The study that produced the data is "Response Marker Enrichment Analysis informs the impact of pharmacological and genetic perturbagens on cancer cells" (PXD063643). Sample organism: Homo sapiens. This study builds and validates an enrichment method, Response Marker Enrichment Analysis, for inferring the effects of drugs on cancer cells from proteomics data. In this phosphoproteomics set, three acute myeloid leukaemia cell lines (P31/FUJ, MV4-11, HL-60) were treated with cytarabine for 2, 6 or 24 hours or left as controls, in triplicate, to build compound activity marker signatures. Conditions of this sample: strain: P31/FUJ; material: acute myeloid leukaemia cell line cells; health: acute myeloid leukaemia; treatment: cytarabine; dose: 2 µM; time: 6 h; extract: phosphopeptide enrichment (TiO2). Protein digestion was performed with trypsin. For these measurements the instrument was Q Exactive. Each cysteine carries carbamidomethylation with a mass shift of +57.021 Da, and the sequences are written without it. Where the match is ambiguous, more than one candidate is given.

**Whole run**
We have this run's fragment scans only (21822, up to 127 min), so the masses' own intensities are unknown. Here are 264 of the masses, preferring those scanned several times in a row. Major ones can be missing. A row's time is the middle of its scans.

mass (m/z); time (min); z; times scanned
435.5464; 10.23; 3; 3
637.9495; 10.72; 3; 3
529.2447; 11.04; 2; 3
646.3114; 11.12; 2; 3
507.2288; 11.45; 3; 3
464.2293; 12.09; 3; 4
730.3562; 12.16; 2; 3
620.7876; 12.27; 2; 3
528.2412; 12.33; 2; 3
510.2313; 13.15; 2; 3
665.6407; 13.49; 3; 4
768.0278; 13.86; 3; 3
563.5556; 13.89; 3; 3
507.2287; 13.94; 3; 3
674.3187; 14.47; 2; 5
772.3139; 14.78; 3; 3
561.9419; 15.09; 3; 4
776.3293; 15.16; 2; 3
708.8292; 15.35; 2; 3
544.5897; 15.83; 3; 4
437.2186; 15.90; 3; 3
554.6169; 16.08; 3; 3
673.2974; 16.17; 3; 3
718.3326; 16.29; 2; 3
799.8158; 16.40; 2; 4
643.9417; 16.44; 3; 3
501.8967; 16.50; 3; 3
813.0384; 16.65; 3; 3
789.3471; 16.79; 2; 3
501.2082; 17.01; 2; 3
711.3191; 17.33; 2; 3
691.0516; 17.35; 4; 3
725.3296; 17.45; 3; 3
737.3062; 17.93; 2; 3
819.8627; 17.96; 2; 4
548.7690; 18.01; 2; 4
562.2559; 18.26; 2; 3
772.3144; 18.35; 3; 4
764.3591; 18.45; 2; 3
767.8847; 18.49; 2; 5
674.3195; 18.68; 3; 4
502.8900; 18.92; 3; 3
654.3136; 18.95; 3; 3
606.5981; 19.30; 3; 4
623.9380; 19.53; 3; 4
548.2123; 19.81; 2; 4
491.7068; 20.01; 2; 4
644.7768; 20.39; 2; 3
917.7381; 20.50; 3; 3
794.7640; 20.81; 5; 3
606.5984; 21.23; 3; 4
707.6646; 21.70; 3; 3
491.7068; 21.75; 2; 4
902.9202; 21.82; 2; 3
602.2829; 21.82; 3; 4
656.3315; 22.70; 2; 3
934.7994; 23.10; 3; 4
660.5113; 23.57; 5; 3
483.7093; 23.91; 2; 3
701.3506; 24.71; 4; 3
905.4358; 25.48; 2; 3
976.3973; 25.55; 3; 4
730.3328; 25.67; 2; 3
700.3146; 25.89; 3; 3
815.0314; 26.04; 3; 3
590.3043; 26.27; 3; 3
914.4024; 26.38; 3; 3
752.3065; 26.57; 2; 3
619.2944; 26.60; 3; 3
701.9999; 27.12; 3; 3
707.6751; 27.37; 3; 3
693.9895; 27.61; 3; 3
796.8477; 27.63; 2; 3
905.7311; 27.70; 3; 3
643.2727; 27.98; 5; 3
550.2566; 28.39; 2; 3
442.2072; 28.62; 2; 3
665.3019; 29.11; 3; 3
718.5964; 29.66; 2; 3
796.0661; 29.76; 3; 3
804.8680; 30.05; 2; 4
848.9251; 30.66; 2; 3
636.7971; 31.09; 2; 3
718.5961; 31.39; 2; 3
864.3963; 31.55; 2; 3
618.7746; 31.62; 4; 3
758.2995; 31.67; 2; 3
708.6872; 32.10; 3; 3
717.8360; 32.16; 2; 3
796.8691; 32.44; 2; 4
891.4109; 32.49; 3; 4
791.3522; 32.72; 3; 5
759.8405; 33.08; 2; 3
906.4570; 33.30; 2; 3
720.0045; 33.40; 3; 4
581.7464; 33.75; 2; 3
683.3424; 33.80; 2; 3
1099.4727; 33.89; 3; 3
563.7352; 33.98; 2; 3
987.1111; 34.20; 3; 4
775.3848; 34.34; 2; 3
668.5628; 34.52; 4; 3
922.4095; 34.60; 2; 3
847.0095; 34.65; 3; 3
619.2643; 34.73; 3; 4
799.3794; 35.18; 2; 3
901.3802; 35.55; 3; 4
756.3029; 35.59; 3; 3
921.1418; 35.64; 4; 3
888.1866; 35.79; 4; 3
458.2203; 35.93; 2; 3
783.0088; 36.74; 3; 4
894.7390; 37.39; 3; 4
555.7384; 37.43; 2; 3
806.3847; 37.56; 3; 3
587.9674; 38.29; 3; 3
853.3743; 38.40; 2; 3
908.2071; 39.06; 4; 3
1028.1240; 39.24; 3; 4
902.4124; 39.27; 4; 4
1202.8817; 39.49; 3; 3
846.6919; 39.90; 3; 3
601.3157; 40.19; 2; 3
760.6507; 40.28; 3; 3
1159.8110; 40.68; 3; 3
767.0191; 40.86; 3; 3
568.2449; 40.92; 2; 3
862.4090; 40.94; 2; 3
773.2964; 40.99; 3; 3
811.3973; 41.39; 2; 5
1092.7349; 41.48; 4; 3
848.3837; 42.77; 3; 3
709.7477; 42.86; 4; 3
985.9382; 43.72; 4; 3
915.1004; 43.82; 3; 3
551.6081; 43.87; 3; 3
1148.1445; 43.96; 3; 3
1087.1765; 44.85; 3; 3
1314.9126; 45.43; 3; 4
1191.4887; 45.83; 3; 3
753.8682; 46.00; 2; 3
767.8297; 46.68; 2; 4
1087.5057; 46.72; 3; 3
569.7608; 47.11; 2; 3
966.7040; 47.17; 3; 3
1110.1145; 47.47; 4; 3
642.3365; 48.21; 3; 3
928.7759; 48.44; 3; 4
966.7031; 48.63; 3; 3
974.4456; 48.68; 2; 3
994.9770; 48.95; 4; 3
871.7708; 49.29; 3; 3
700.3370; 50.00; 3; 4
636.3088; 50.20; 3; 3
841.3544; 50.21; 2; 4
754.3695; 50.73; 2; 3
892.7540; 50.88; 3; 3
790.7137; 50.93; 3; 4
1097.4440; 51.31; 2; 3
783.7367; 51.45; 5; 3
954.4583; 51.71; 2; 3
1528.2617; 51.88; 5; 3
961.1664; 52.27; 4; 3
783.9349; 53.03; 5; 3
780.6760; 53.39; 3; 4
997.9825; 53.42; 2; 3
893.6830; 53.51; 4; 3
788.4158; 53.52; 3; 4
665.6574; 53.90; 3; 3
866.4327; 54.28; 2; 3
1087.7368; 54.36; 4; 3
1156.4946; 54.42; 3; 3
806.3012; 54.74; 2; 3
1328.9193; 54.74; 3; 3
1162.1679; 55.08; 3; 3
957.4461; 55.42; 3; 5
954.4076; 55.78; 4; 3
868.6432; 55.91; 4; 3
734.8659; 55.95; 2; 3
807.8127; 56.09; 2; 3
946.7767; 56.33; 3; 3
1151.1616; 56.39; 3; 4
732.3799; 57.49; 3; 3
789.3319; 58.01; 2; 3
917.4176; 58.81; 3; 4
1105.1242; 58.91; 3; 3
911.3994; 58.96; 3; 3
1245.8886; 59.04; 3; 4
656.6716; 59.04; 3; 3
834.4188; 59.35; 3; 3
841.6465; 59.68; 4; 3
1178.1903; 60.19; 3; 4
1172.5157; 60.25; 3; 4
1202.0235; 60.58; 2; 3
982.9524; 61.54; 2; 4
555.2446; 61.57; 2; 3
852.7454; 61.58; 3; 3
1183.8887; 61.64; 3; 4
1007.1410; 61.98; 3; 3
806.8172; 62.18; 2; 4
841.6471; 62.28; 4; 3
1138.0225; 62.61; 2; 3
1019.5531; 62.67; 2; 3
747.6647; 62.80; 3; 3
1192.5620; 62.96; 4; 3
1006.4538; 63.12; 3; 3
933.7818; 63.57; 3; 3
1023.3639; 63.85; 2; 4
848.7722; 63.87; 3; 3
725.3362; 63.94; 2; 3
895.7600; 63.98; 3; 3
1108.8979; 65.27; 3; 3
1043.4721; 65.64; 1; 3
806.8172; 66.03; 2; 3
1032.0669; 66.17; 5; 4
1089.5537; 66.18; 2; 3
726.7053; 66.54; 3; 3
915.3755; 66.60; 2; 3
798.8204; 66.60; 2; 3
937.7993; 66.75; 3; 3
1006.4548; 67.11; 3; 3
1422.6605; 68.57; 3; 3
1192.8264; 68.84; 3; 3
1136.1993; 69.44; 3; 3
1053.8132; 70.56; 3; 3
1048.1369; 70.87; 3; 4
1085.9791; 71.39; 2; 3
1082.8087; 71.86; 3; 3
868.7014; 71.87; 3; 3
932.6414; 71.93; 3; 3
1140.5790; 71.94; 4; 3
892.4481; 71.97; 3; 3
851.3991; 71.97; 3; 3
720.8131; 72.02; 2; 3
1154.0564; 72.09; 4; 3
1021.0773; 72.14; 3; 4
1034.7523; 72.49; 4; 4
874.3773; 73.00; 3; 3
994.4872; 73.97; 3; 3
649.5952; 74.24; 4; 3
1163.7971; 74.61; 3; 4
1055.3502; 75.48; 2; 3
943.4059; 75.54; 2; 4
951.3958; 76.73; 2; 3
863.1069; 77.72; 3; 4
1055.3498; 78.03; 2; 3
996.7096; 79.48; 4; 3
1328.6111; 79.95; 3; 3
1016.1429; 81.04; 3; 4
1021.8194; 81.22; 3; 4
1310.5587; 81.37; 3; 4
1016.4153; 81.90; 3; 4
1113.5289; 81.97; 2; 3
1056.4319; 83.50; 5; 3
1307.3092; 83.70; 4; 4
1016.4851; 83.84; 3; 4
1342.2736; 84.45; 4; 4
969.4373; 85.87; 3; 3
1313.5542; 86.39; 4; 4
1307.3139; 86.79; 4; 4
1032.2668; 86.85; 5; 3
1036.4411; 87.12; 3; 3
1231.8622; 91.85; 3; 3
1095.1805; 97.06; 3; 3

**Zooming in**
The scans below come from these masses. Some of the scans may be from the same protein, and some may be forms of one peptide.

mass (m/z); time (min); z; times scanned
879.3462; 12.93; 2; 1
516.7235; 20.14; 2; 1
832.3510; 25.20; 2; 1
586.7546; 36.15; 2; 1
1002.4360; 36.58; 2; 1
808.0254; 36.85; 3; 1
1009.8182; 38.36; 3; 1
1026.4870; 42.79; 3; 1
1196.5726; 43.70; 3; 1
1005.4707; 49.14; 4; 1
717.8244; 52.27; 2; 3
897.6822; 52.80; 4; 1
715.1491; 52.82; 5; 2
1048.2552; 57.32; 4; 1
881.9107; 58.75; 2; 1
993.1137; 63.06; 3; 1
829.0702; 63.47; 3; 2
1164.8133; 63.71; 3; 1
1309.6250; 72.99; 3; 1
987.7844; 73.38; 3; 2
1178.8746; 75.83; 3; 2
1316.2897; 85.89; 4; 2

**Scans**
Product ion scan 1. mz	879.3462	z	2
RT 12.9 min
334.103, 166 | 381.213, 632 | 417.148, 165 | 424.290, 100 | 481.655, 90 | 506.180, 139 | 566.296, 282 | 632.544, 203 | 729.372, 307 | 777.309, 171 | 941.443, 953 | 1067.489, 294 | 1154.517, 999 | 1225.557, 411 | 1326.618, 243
Match: ADM(+15.99)TASGS(+79.97)PDYGQPHK (0.85) / ADM(+15.99)TAS(+79.97)GSPDYGQPHK (0.05)
Protein: Friend leukemia integration 1 transcription factor (FLI1, Q01543)
Annotated peaks for the leading candidate:
* 334.10 = b3
* 417.15 = b4-H2O
* 566.30 = y5
* 729.37 = y6
* 777.31 = y14-H2O^2
* 941.44 = y8
* 1067.49 = y10-H3PO4
* 1154.52 = y11-H3PO4
* 1225.56 = y12-H3PO4
* 1326.62 = y13-H3PO4

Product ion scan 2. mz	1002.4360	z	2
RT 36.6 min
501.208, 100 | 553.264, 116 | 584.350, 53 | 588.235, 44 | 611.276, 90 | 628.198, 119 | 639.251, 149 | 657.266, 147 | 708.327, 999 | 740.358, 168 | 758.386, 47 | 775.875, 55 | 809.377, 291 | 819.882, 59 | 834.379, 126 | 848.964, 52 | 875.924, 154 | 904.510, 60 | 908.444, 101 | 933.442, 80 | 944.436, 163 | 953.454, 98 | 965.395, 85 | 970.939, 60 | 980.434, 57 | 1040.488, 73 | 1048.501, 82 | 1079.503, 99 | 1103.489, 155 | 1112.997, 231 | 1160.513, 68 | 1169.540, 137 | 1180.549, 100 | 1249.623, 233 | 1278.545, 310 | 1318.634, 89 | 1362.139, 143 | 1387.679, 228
Match: FHDTSS(+79.97)PLMVTPPSAEAH (0.95)
Protein: Epidermal growth factor receptor substrate 15-like 1 (EPS15L1, Q9UBC2)
Annotated peaks:
* 501.21 = b4
* 553.26 = internal PPSAEA
* 588.24 = b5
* 611.28 = y6
* 657.27 = b6-H3PO4
* 708.33 = y7
* 775.88 = b15-H3PO4^2
* 809.38 = y8
* 908.44 = y9
* 1249.62 = y12
* 1318.63 = y13-H3PO4

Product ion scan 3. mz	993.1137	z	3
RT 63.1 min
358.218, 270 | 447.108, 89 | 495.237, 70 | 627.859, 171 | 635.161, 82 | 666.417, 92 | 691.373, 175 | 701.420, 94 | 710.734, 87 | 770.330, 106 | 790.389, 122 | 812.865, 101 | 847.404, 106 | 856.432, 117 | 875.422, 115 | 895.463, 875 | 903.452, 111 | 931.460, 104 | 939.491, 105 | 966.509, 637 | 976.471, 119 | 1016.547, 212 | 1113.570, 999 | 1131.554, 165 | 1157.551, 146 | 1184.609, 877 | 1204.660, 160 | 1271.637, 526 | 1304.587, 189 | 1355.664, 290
Match: LS(+79.97)YSDKNLIDSM(+15.99)DQSAFAGFSFVNPK (0.45) / LSYS(+79.97)DKNLIDSM(+15.99)DQSAFAGFSFVNPK (0.45)
Protein: Protein kinase C delta type (PRKCD, Q05655)
Annotated peaks for the leading candidate:
* 691.37 = y6
* 895.46 = y8
* 903.45 = b8-H3PO4
* 966.51 = y9
* 1016.55 = b9-H3PO4
* 1113.57 = y10
* 1131.55 = b10-H3PO4
* 1157.55 = y21-H2O^2
* 1184.61 = y11
* 1271.64 = y12

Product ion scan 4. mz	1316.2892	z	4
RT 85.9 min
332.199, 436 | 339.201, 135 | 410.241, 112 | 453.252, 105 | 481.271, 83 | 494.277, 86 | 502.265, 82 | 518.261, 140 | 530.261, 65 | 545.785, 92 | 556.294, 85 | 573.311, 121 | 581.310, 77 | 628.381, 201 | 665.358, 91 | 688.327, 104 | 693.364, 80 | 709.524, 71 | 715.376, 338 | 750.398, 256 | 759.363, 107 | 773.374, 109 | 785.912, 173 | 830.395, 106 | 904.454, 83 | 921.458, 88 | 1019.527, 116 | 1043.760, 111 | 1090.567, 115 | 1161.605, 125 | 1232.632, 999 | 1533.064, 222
Match: unidentified

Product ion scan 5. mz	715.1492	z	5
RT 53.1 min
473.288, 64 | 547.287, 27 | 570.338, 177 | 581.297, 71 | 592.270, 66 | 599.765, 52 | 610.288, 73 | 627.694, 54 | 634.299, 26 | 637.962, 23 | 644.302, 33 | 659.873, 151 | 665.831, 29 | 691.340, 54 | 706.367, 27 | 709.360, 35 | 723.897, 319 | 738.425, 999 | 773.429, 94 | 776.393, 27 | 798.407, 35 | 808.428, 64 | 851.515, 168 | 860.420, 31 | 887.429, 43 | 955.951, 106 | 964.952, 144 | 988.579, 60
Match: SS(+79.97)PQLDPLRKS(+79.97)PTMEQAVQTASAHLPAPAAVGR (0.60) / S(+79.97)SPQLDPLRKS(+79.97)PTMEQAVQTASAHLPAPAAVGR (0.15) / SS(+79.97)PQLDPLRKSPT(+79.97)MEQAVQTASAHLPAPAAVGR (0.10) / something else (0.15)
Protein: Protein LSM14 homolog A (LSM14A, Q8ND56)
Annotated peaks for the leading candidate:
* 473.29 = y5
* 570.34 = y6
* 610.29 = b6-H3PO4
* 659.87 = y14^2
* 723.90 = y15^2
* 738.43 = y8
* 773.43 = y16^2
* 851.52 = y9
* 964.95 = b17-H3PO4^2
* 988.58 = y10

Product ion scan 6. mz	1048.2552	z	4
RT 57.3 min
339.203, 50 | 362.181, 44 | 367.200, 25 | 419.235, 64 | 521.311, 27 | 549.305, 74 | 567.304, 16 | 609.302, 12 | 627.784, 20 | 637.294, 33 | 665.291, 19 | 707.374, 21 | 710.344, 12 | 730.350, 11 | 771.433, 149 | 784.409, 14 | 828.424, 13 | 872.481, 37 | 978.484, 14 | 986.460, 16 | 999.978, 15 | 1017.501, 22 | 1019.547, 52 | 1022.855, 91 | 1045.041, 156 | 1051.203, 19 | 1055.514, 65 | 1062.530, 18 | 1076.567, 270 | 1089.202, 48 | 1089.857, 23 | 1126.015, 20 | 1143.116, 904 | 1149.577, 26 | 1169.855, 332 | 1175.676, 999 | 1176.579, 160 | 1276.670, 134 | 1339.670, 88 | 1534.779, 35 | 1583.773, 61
Match: TVSS(+79.97)PIPY(+79.97)TPSPSSSRPISPGLSYASHTVGFTPPTSLTR (0.15) / T(+79.97)VSSPIPYTPS(+79.97)PSSSRPISPGLSYASHTVGFTPPTSLTR (0.10) / T(+79.97)VSSPIPYTPSPSSSRPIS(+79.97)PGLSYASHTVGFTPPTSLTR (0.10) / T(+79.97)VSSPIPYT(+79.97)PSPSSSRPISPGLSYASHTVGFTPPTSLTR (0.05) / something else (0.60)
Protein: Coiled-coil domain-containing protein 6 (CCDC6, Q16204), if the peptide is right
Annotated peaks for the leading candidate:
* 637.29 = a6
* 665.29 = b6
* 707.37 = y13^2
* 771.43 = y7
* 872.48 = y8
* 1019.55 = y9
* 1045.04 = y20^2
* 1076.57 = y10

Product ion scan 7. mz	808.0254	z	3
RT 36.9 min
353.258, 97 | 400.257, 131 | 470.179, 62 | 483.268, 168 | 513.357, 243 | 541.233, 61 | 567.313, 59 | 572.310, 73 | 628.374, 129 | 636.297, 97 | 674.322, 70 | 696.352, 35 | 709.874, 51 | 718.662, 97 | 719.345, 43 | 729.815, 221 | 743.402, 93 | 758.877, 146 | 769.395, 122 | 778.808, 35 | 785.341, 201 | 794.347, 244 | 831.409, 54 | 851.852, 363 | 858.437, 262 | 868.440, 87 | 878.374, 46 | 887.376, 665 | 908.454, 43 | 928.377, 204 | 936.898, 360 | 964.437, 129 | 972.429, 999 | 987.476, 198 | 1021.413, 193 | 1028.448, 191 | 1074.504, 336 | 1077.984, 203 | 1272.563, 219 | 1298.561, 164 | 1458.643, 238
Match: AVPIAVADEGES(+79.97)ESEDDDLKPR (0.90) / AVPIAVADEGESES(+79.97)EDDDLKPR (0.05)
Protein: Ubiquitin carboxyl-terminal hydrolase 20 (USP20, Q9Y2K6)
Annotated peaks for the leading candidate:
* 513.36 = y4
* 567.31 = internal PIAVAD
* 628.37 = y5
* 729.82 = y13-H3PO4^2
* 743.40 = y6
* 778.81 = y13^2
* 794.35 = y14-H3PO4^2
* 851.85 = y15-H3PO4^2
* 858.44 = y7
* 887.38 = y16-H3PO4^2
* 936.90 = y17-H3PO4^2
* 972.43 = y18-H3PO4^2
* 987.48 = y8
* 1021.41 = y18^2
* 1074.50 = y9
* 1272.56 = y11-H3PO4
* 1458.64 = y13-H3PO4

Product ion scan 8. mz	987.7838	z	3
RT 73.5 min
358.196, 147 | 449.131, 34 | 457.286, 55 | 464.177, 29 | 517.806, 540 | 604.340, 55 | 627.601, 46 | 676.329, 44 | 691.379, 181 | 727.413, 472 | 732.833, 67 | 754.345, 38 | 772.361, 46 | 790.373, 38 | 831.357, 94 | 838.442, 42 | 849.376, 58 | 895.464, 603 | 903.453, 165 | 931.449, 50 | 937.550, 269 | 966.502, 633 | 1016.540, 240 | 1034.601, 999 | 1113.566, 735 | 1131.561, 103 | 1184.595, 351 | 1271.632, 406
Match: LS(+79.97)YSDKNLIDSMDQSAFAGFSFVNPK (0.50) / LSYS(+79.97)DKNLIDSMDQSAFAGFSFVNPK (0.50)
Protein: Protein kinase C delta type (PRKCD, Q05655)
Annotated peaks for the leading candidate:
* 449.13 = internal DSMD
* 604.34 = y5
* 676.33 = b6-H3PO4
* 691.38 = y6
* 732.83 = b13-H3PO4^2
* 790.37 = b7-H3PO4
* 838.44 = y7
* 895.46 = y8
* 903.45 = b8-H3PO4
* 966.50 = y9
* 1016.54 = b9-H3PO4
* 1113.57 = y10
* 1131.56 = b10-H3PO4
* 1184.60 = y11
* 1271.63 = y12

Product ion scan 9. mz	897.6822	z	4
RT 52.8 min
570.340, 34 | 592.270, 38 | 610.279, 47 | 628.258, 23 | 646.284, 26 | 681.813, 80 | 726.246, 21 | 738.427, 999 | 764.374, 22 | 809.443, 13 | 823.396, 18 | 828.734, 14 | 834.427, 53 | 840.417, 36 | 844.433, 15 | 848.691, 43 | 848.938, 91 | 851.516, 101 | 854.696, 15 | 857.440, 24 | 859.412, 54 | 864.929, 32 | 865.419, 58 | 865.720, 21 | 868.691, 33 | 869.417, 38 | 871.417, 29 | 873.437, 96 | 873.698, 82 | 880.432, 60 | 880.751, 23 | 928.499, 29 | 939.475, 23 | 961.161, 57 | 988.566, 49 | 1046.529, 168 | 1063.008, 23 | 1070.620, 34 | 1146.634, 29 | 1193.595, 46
Match: SS(+79.97)PQLDPLRKSPTM(+15.99)EQAVQTAS(+79.97)AHLPAPAAVGR (0.25) / SS(+79.97)PQLDPLRKSPTM(+15.99)EQAVQT(+79.97)ASAHLPAPAAVGR (0.15) / S(+79.97)SPQLDPLRKSPTM(+15.99)EQAVQTAS(+79.97)AHLPAPAAVGR (0.15) / S(+79.97)SPQLDPLRKSPTM(+15.99)EQAVQT(+79.97)ASAHLPAPAAVGR (0.10) / something else (0.35)
Protein: Protein LSM14 homolog A (LSM14A, Q8ND56), if the peptide is right
Annotated peaks for the leading candidate:
* 570.34 = y6
* 610.28 = b6-H3PO4
* 738.43 = y8
* 764.37 = b20^3
* 840.42 = y17-NH3^2
* 848.94 = y17^2
* 851.52 = y9
* 928.50 = y19-H3PO4^2
* 988.57 = y10
* 1046.53 = b19-H3PO4^2
* 1193.60 = y23^2

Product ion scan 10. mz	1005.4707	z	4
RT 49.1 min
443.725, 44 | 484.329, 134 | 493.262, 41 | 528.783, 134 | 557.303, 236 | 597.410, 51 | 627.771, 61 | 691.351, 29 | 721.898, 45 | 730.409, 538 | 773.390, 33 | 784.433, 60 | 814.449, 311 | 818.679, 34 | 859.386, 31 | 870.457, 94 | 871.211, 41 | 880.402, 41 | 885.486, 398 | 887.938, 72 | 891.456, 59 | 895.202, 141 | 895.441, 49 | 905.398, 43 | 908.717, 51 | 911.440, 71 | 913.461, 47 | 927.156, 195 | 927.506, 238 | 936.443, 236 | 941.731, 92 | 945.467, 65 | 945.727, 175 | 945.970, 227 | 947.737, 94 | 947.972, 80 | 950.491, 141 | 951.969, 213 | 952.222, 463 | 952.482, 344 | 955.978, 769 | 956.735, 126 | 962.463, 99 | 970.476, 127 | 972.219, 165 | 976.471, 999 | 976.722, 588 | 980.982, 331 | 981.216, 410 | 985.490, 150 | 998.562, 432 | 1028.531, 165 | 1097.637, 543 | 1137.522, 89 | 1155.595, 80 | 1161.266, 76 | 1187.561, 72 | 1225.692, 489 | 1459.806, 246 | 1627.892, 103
Match: SSTS(+79.97)PCGTSKS(+79.97)PNREWEVLQPAPHQVITNLPEGVR (0.20) / S(+79.97)STSPCGTSKS(+79.97)PNREWEVLQPAPHQVITNLPEGVR (0.15) / S(+79.97)STS(+79.97)PCGTSKSPNREWEVLQPAPHQVITNLPEGVR (0.10) / SS(+79.97)TSPCGTSKS(+79.97)PNREWEVLQPAPHQVITNLPEGVR (0.05) / something else (0.50)
Protein: Nuclear receptor corepressor 1 (NCOR1, O75376), if the peptide is right
Annotated peaks for the leading candidate:
* 557.30 = y5
* 721.90 = y13-NH3^2
* 730.41 = y13^2
* 784.43 = y7
* 814.45 = y15^2
* 885.49 = y8
* 927.16 = y24^3
* 980.98 = p-H3PO4^4
* 998.56 = y9
* 1097.64 = y10
* 1225.69 = y11
* 1459.81 = y13
* 1627.89 = y15

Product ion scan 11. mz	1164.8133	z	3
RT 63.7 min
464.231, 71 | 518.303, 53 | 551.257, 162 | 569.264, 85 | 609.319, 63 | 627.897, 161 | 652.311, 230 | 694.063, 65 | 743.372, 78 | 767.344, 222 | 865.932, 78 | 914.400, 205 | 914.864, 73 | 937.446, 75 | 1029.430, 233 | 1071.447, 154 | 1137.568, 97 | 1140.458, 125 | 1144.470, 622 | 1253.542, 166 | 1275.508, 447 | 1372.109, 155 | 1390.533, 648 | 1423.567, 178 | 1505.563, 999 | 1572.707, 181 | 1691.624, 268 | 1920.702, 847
Match: KLEFSSS(+79.97)PDSLSTINDWDDMDDFDTSETSK (0.60) / KLEFSS(+79.97)SPDSLSTINDWDDMDDFDTSETSK (0.15) / KLEFS(+79.97)SSPDSLSTINDWDDMDDFDTSETSK (0.10)
Protein: RecQ-like DNA helicase BLM (BLM, P54132)
Annotated peaks for the leading candidate:
* 464.23 = y4
* 518.30 = b4
* 551.26 = y5
* 652.31 = y6
* 767.34 = y7
* 914.40 = y8
* 1029.43 = y9
* 1071.45 = b9
* 1140.46 = b10-H2O
* 1144.47 = y10
* 1253.54 = b11-H2O
* 1275.51 = y11
* 1390.53 = y12
* 1505.56 = y13
* 1572.71 = b14
* 1691.62 = y14
* 1920.70 = y16

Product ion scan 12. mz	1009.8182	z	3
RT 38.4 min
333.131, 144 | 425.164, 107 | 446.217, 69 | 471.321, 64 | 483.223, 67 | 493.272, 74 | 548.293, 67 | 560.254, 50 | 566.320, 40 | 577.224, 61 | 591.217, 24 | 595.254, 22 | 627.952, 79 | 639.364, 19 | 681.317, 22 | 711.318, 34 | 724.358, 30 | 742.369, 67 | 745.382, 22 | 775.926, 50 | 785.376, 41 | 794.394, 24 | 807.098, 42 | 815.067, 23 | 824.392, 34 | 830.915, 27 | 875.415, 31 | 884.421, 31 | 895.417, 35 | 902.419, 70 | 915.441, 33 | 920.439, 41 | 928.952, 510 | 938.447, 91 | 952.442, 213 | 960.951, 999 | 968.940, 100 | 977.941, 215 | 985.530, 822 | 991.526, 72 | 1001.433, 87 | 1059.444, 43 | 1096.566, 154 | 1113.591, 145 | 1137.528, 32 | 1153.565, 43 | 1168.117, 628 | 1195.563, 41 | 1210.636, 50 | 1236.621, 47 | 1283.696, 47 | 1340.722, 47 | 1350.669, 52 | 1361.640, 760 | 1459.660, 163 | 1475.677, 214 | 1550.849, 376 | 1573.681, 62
Match: (-17.03)-QTDPST(+79.97)PQQESSKPLGGIQPSSQTIQPK (0.60) / (-17.03)-QTDPS(+79.97)TPQQESSKPLGGIQPSSQTIQPK (0.25)
Protein: Cyclin-dependent kinase 13 (CDK13, Q14004)
Annotated peaks for the leading candidate:
* 425.16 = b4
* 483.22 = internal PQQE
* 493.27 = y9^2
* 548.29 = y10-H2O^2
* 591.22 = internal PST(+79.97)PQ
* 775.93 = y15^2
* 985.53 = y9
* 991.53 = y19^2
* 1096.57 = y10-NH3
* 1113.59 = y10
* 1168.12 = y22^2
* 1283.70 = y12
* 1340.72 = y13
* 1350.67 = y25^2
* 1550.85 = y15

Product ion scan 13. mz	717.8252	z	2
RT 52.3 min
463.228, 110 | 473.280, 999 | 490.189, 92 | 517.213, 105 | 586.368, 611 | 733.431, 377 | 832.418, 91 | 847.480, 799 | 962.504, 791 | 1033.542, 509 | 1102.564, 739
Match: SFS(+79.97)ADNFIGIQR (0.95)
Protein: Cyclin-Y-like protein 1 (CCNYL1, Q8N7R7)
Annotated peaks:
* 473.28 = y4
* 490.19 = b5-H3PO4
* 586.37 = y5
* 733.43 = y6
* 847.48 = y7
* 962.50 = y8
* 1033.54 = y9
* 1102.56 = y10-H3PO4

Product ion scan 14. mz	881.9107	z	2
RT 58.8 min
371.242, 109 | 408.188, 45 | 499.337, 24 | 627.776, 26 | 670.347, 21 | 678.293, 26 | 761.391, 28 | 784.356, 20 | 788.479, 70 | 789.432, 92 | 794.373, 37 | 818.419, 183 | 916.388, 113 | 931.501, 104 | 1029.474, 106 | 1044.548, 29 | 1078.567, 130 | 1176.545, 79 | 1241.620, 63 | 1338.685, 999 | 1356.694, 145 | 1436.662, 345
Match: SPAAPYFLGSSFS(+79.97)PVR (0.60) / SPAAPYFLGSS(+79.97)FSPVR (0.15) / SPAAPYFLGS(+79.97)SFSPVR (0.15)
Protein: Wee1-like protein kinase (WEE1, P30291)
Annotated peaks for the leading candidate:
* 371.24 = y3
* 408.19 = internal PYF
* 761.39 = y7-H3PO4
* 818.42 = y8-H3PO4
* 916.39 = y8
* 931.50 = y9-H3PO4
* 1029.47 = y9
* 1078.57 = y10-H3PO4
* 1176.55 = y10
* 1241.62 = y11-H3PO4
* 1338.69 = y12-H3PO4
* 1436.66 = y12

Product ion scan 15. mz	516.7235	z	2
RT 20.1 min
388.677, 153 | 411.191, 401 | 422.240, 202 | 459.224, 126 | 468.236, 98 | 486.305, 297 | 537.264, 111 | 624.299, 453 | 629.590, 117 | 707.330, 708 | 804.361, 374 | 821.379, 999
Match: LNT(+79.97)SDFQK (0.95)
Protein: Proline-rich AKT1 substrate 1 (AKT1S1, Q96B36)
Annotated peaks:
* 411.19 = y7-H3PO4^2
* 422.24 = y3
* 537.26 = y4
* 624.30 = y5
* 707.33 = y6-H3PO4
* 821.38 = y7-H3PO4

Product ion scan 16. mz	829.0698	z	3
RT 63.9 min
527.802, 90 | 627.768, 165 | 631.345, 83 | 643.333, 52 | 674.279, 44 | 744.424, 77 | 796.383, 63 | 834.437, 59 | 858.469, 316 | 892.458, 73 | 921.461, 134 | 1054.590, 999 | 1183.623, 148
Match: SSSAPN(+0.98)VHINT(+79.97)IEPVNIDDLIR (0.55) / SSSAPNVHINT(+79.97)IEPVNIDDLIR isolated at M+1 (0.20) / SSSAPNVHIN(+0.98)T(+79.97)IEPVNIDDLIR (0.05) / something else (0.20)
Protein: Serine/threonine-protein kinase B-raf (BRAF, P15056), if the peptide is right
Annotated peaks for the leading candidate:
* 527.80 = y9^2
* 631.35 = y5
* 744.42 = y6
* 796.38 = y13^2
* 858.47 = y7
* 921.46 = y15^2
* 1054.59 = y9
* 1183.62 = y10

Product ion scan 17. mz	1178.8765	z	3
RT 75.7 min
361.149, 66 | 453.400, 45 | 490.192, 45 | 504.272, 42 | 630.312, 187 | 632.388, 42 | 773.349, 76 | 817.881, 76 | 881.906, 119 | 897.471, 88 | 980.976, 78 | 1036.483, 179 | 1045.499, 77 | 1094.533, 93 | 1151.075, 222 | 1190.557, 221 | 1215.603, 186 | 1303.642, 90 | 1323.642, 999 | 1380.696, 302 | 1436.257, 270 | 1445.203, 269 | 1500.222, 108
Match: STS(+79.97)YQELSEELVQVVENSELADEQDKETVR (0.30) / S(+79.97)TSYQELSEELVQVVENSELADEQDKETVR (0.25) / ST(+79.97)SYQELSEELVQVVENSELADEQDKETVR (0.20) / STSY(+79.97)QELSEELVQVVENSELADEQDKETVR (0.10) / something else (0.15)
Protein: Proton-activated chloride channel (PACC1, Q9H813)
Annotated peaks for the leading candidate:
* 504.27 = y4
* 881.91 = y15^2
* 980.98 = y17^2
* 1036.48 = y18-NH3^2
* 1094.53 = y19^2
* 1151.08 = y20^2
* 1190.56 = y10
* 1215.60 = y21^2
* 1303.64 = y11
* 1323.64 = y23^2
* 1500.22 = y26-NH3^2

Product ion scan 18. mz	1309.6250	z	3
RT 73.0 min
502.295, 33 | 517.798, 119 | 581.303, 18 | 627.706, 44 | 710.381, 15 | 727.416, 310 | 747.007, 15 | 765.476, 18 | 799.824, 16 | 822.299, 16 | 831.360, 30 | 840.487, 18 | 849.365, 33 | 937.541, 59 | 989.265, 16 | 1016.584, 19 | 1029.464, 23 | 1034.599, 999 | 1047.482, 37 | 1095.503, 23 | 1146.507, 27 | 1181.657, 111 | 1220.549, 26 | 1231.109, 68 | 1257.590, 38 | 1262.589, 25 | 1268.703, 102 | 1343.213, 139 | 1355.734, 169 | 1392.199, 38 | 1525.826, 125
Match: FTSSQTQS(+79.97)PTPPKPPS(+79.97)PSFELGLSSFPPLPGAAGNLK (0.20) / FTSSQTQSPT(+79.97)PPKPPS(+79.97)PSFELGLSSFPPLPGAAGNLK (0.10) / FTSS(+79.97)QTQSPTPPKPPS(+79.97)PSFELGLSSFPPLPGAAGNLK (0.05) / FTS(+79.97)SQTQSPTPPKPPS(+79.97)PSFELGLSSFPPLPGAAGNLK (0.05) / something else (0.60)
Protein: La-related protein 4B (LARP4B, Q92615), if the peptide is right
Annotated peaks for the leading candidate:
* 502.30 = y5
* 517.80 = y11^2
* 710.38 = y8-NH3
* 727.42 = y8
* 840.49 = y9
* 849.37 = b8-H3PO4
* 937.54 = y10
* 1034.60 = y11
* 1047.48 = b10-H3PO4
* 1181.66 = y12
* 1268.70 = y13
* 1343.21 = y26^2
* 1355.73 = y14
* 1525.83 = y16

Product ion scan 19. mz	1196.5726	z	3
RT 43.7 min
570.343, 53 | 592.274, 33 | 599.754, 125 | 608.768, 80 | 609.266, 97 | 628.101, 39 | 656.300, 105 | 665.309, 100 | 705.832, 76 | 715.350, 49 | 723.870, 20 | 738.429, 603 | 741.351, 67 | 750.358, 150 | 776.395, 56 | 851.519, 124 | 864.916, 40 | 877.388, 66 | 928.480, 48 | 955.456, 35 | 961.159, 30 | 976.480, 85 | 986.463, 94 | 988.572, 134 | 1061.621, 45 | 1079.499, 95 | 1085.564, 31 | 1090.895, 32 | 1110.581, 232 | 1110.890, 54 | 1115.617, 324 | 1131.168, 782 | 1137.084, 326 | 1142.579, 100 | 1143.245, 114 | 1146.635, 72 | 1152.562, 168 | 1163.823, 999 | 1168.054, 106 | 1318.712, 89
Match: S(+79.97)SPQLDPLRKS(+79.97)PTM(+15.99)EQAVQTASAHLPAPAAVGR (0.20) / SS(+79.97)PQLDPLRKS(+79.97)PTM(+15.99)EQAVQTASAHLPAPAAVGR (0.20) / S(+79.97)S(+79.97)PQLDPLRKSPTM(+15.99)EQAVQTASAHLPAPAAVGR (0.10) / something else (0.50)
Protein: Protein LSM14 homolog A (LSM14A, Q8ND56), if the peptide is right
Annotated peaks for the leading candidate:
* 570.34 = y6
* 738.43 = y8
* 851.52 = y9
* 928.48 = y19-H2O^2
* 988.57 = y10
* 1146.64 = y12
* 1318.71 = y14

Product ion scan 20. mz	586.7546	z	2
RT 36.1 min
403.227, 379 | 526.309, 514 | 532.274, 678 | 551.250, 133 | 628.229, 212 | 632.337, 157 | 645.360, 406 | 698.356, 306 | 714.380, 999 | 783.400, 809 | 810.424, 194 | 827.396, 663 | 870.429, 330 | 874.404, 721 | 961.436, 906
Match: LSCS(+79.97)LEDLR (0.99)
Protein: Liprin-beta-2 (PPFIBP2, Q8ND30)
Annotated peaks:
* 403.23 = y3
* 532.27 = y4
* 645.36 = y5
* 714.38 = y6-H3PO4
* 874.40 = y7-H3PO4
* 961.44 = y8-H3PO4

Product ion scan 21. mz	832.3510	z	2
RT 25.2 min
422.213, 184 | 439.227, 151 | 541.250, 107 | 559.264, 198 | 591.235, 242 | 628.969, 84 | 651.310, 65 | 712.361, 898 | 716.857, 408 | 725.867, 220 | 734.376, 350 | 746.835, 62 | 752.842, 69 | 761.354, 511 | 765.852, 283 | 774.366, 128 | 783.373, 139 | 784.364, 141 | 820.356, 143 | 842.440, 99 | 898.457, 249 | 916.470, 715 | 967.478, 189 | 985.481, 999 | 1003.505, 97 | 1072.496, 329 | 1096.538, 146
Match: TS(+79.97)PSKS(+79.97)PFLHSGMK (0.35) / TS(+79.97)PS(+79.97)KSPFLHSGMK (0.20) / T(+79.97)S(+79.97)PSKSPFLHSGMK (0.10) / T(+79.97)SPSKS(+79.97)PFLHSGMK (0.10) / something else (0.25)
Protein: AT-rich interactive domain-containing protein 1A (ARID1A, O14497), if the peptide is right
Annotated peaks for the leading candidate:
* 422.21 = y4
* 541.25 = y5-H2O
* 559.26 = y5
* 783.37 = p-H3PO4^2
* 898.46 = y8-H2O
* 916.47 = y8
* 985.48 = y9-H3PO4

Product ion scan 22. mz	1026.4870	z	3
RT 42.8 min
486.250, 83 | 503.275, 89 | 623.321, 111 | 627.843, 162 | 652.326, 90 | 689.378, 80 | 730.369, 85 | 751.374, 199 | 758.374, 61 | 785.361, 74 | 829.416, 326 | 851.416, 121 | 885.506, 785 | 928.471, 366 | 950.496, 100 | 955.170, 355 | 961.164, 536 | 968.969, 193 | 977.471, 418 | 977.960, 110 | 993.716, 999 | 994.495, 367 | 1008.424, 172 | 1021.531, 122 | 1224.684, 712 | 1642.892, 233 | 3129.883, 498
Match: VKEEHLDVAS(+79.97)PDKASS(+79.97)PELPVSVENIK (0.75) / VKEEHLDVAS(+79.97)PDKAS(+79.97)SPELPVSVENIK (0.10) / something else (0.15)
Protein: Lethal(3)malignant brain tumor-like protein 2 (L3MBTL2, Q969R5)
Annotated peaks for the leading candidate:
* 486.25 = b4
* 503.28 = y4
* 623.32 = b5
* 689.38 = y6
* 751.37 = b14-H3PO4^2
* 851.42 = b7
* 885.51 = y8
* 950.50 = b8
* 1021.53 = b9
* 1224.68 = y11

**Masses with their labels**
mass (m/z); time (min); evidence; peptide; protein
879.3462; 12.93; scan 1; ADM(+15.99)TASGS(+79.97)PDYGQPHK (site uncertain); FLI1
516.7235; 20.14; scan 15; LNT(+79.97)SDFQK; AKT1S1
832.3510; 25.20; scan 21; TS(+79.97)PSKS(+79.97)PFLHSGMK (only a guess); ARID1A, if the peptide is right
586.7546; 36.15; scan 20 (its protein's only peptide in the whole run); LSCS(+79.97)LEDLR; PPFIBP2 (rests on one peptide)
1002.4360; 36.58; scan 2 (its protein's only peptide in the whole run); FHDTSS(+79.97)PLMVTPPSAEAH; EPS15L1 (rests on one peptide)
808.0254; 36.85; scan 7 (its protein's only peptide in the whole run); AVPIAVADEGES(+79.97)ESEDDDLKPR (site uncertain); USP20 (rests on one peptide)
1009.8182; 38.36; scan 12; (-17.03)-QTDPST(+79.97)PQQESSKPLGGIQPSSQTIQPK (site uncertain); CDK13
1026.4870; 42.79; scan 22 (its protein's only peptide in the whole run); VKEEHLDVAS(+79.97)PDKASS(+79.97)PELPVSVENIK (site uncertain); L3MBTL2 (rests on one peptide)
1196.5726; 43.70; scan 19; S(+79.97)SPQLDPLRKS(+79.97)PTM(+15.99)EQAVQTASAHLPAPAAVGR (only a guess); LSM14A, if the peptide is right
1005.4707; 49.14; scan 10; SSTS(+79.97)PCGTSKS(+79.97)PNREWEVLQPAPHQVITNLPEGVR (only a guess); NCOR1, if the peptide is right
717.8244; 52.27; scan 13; SFS(+79.97)ADNFIGIQR; CCNYL1
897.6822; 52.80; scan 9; SS(+79.97)PQLDPLRKSPTM(+15.99)EQAVQTAS(+79.97)AHLPAPAAVGR (only a guess); LSM14A, if the peptide is right
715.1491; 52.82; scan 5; SS(+79.97)PQLDPLRKS(+79.97)PTMEQAVQTASAHLPAPAAVGR (site uncertain); LSM14A
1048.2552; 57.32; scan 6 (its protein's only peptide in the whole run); TVSS(+79.97)PIPY(+79.97)TPSPSSSRPISPGLSYASHTVGFTPPTSLTR (only a guess); CCDC6, if the peptide is right (rests on one peptide)
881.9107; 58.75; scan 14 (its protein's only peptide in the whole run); SPAAPYFLGSSFS(+79.97)PVR (site uncertain); WEE1 (rests on one peptide)
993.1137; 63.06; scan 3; LS(+79.97)YSDKNLIDSM(+15.99)DQSAFAGFSFVNPK (site uncertain); PRKCD
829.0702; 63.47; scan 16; SSSAPN(+0.98)VHINT(+79.97)IEPVNIDDLIR (uncertain); BRAF, if the peptide is right
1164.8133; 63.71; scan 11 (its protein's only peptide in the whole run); KLEFSSS(+79.97)PDSLSTINDWDDMDDFDTSETSK (site uncertain); BLM (rests on one peptide)
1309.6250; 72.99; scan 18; FTSSQTQS(+79.97)PTPPKPPS(+79.97)PSFELGLSSFPPLPGAAGNLK (only a guess); LARP4B, if the peptide is right
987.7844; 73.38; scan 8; LS(+79.97)YSDKNLIDSMDQSAFAGFSFVNPK (site uncertain); PRKCD
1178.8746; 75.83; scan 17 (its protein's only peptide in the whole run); STS(+79.97)YQELSEELVQVVENSELADEQDKETVR (site uncertain); PACC1 (rests on one peptide)
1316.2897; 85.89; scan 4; unknown; -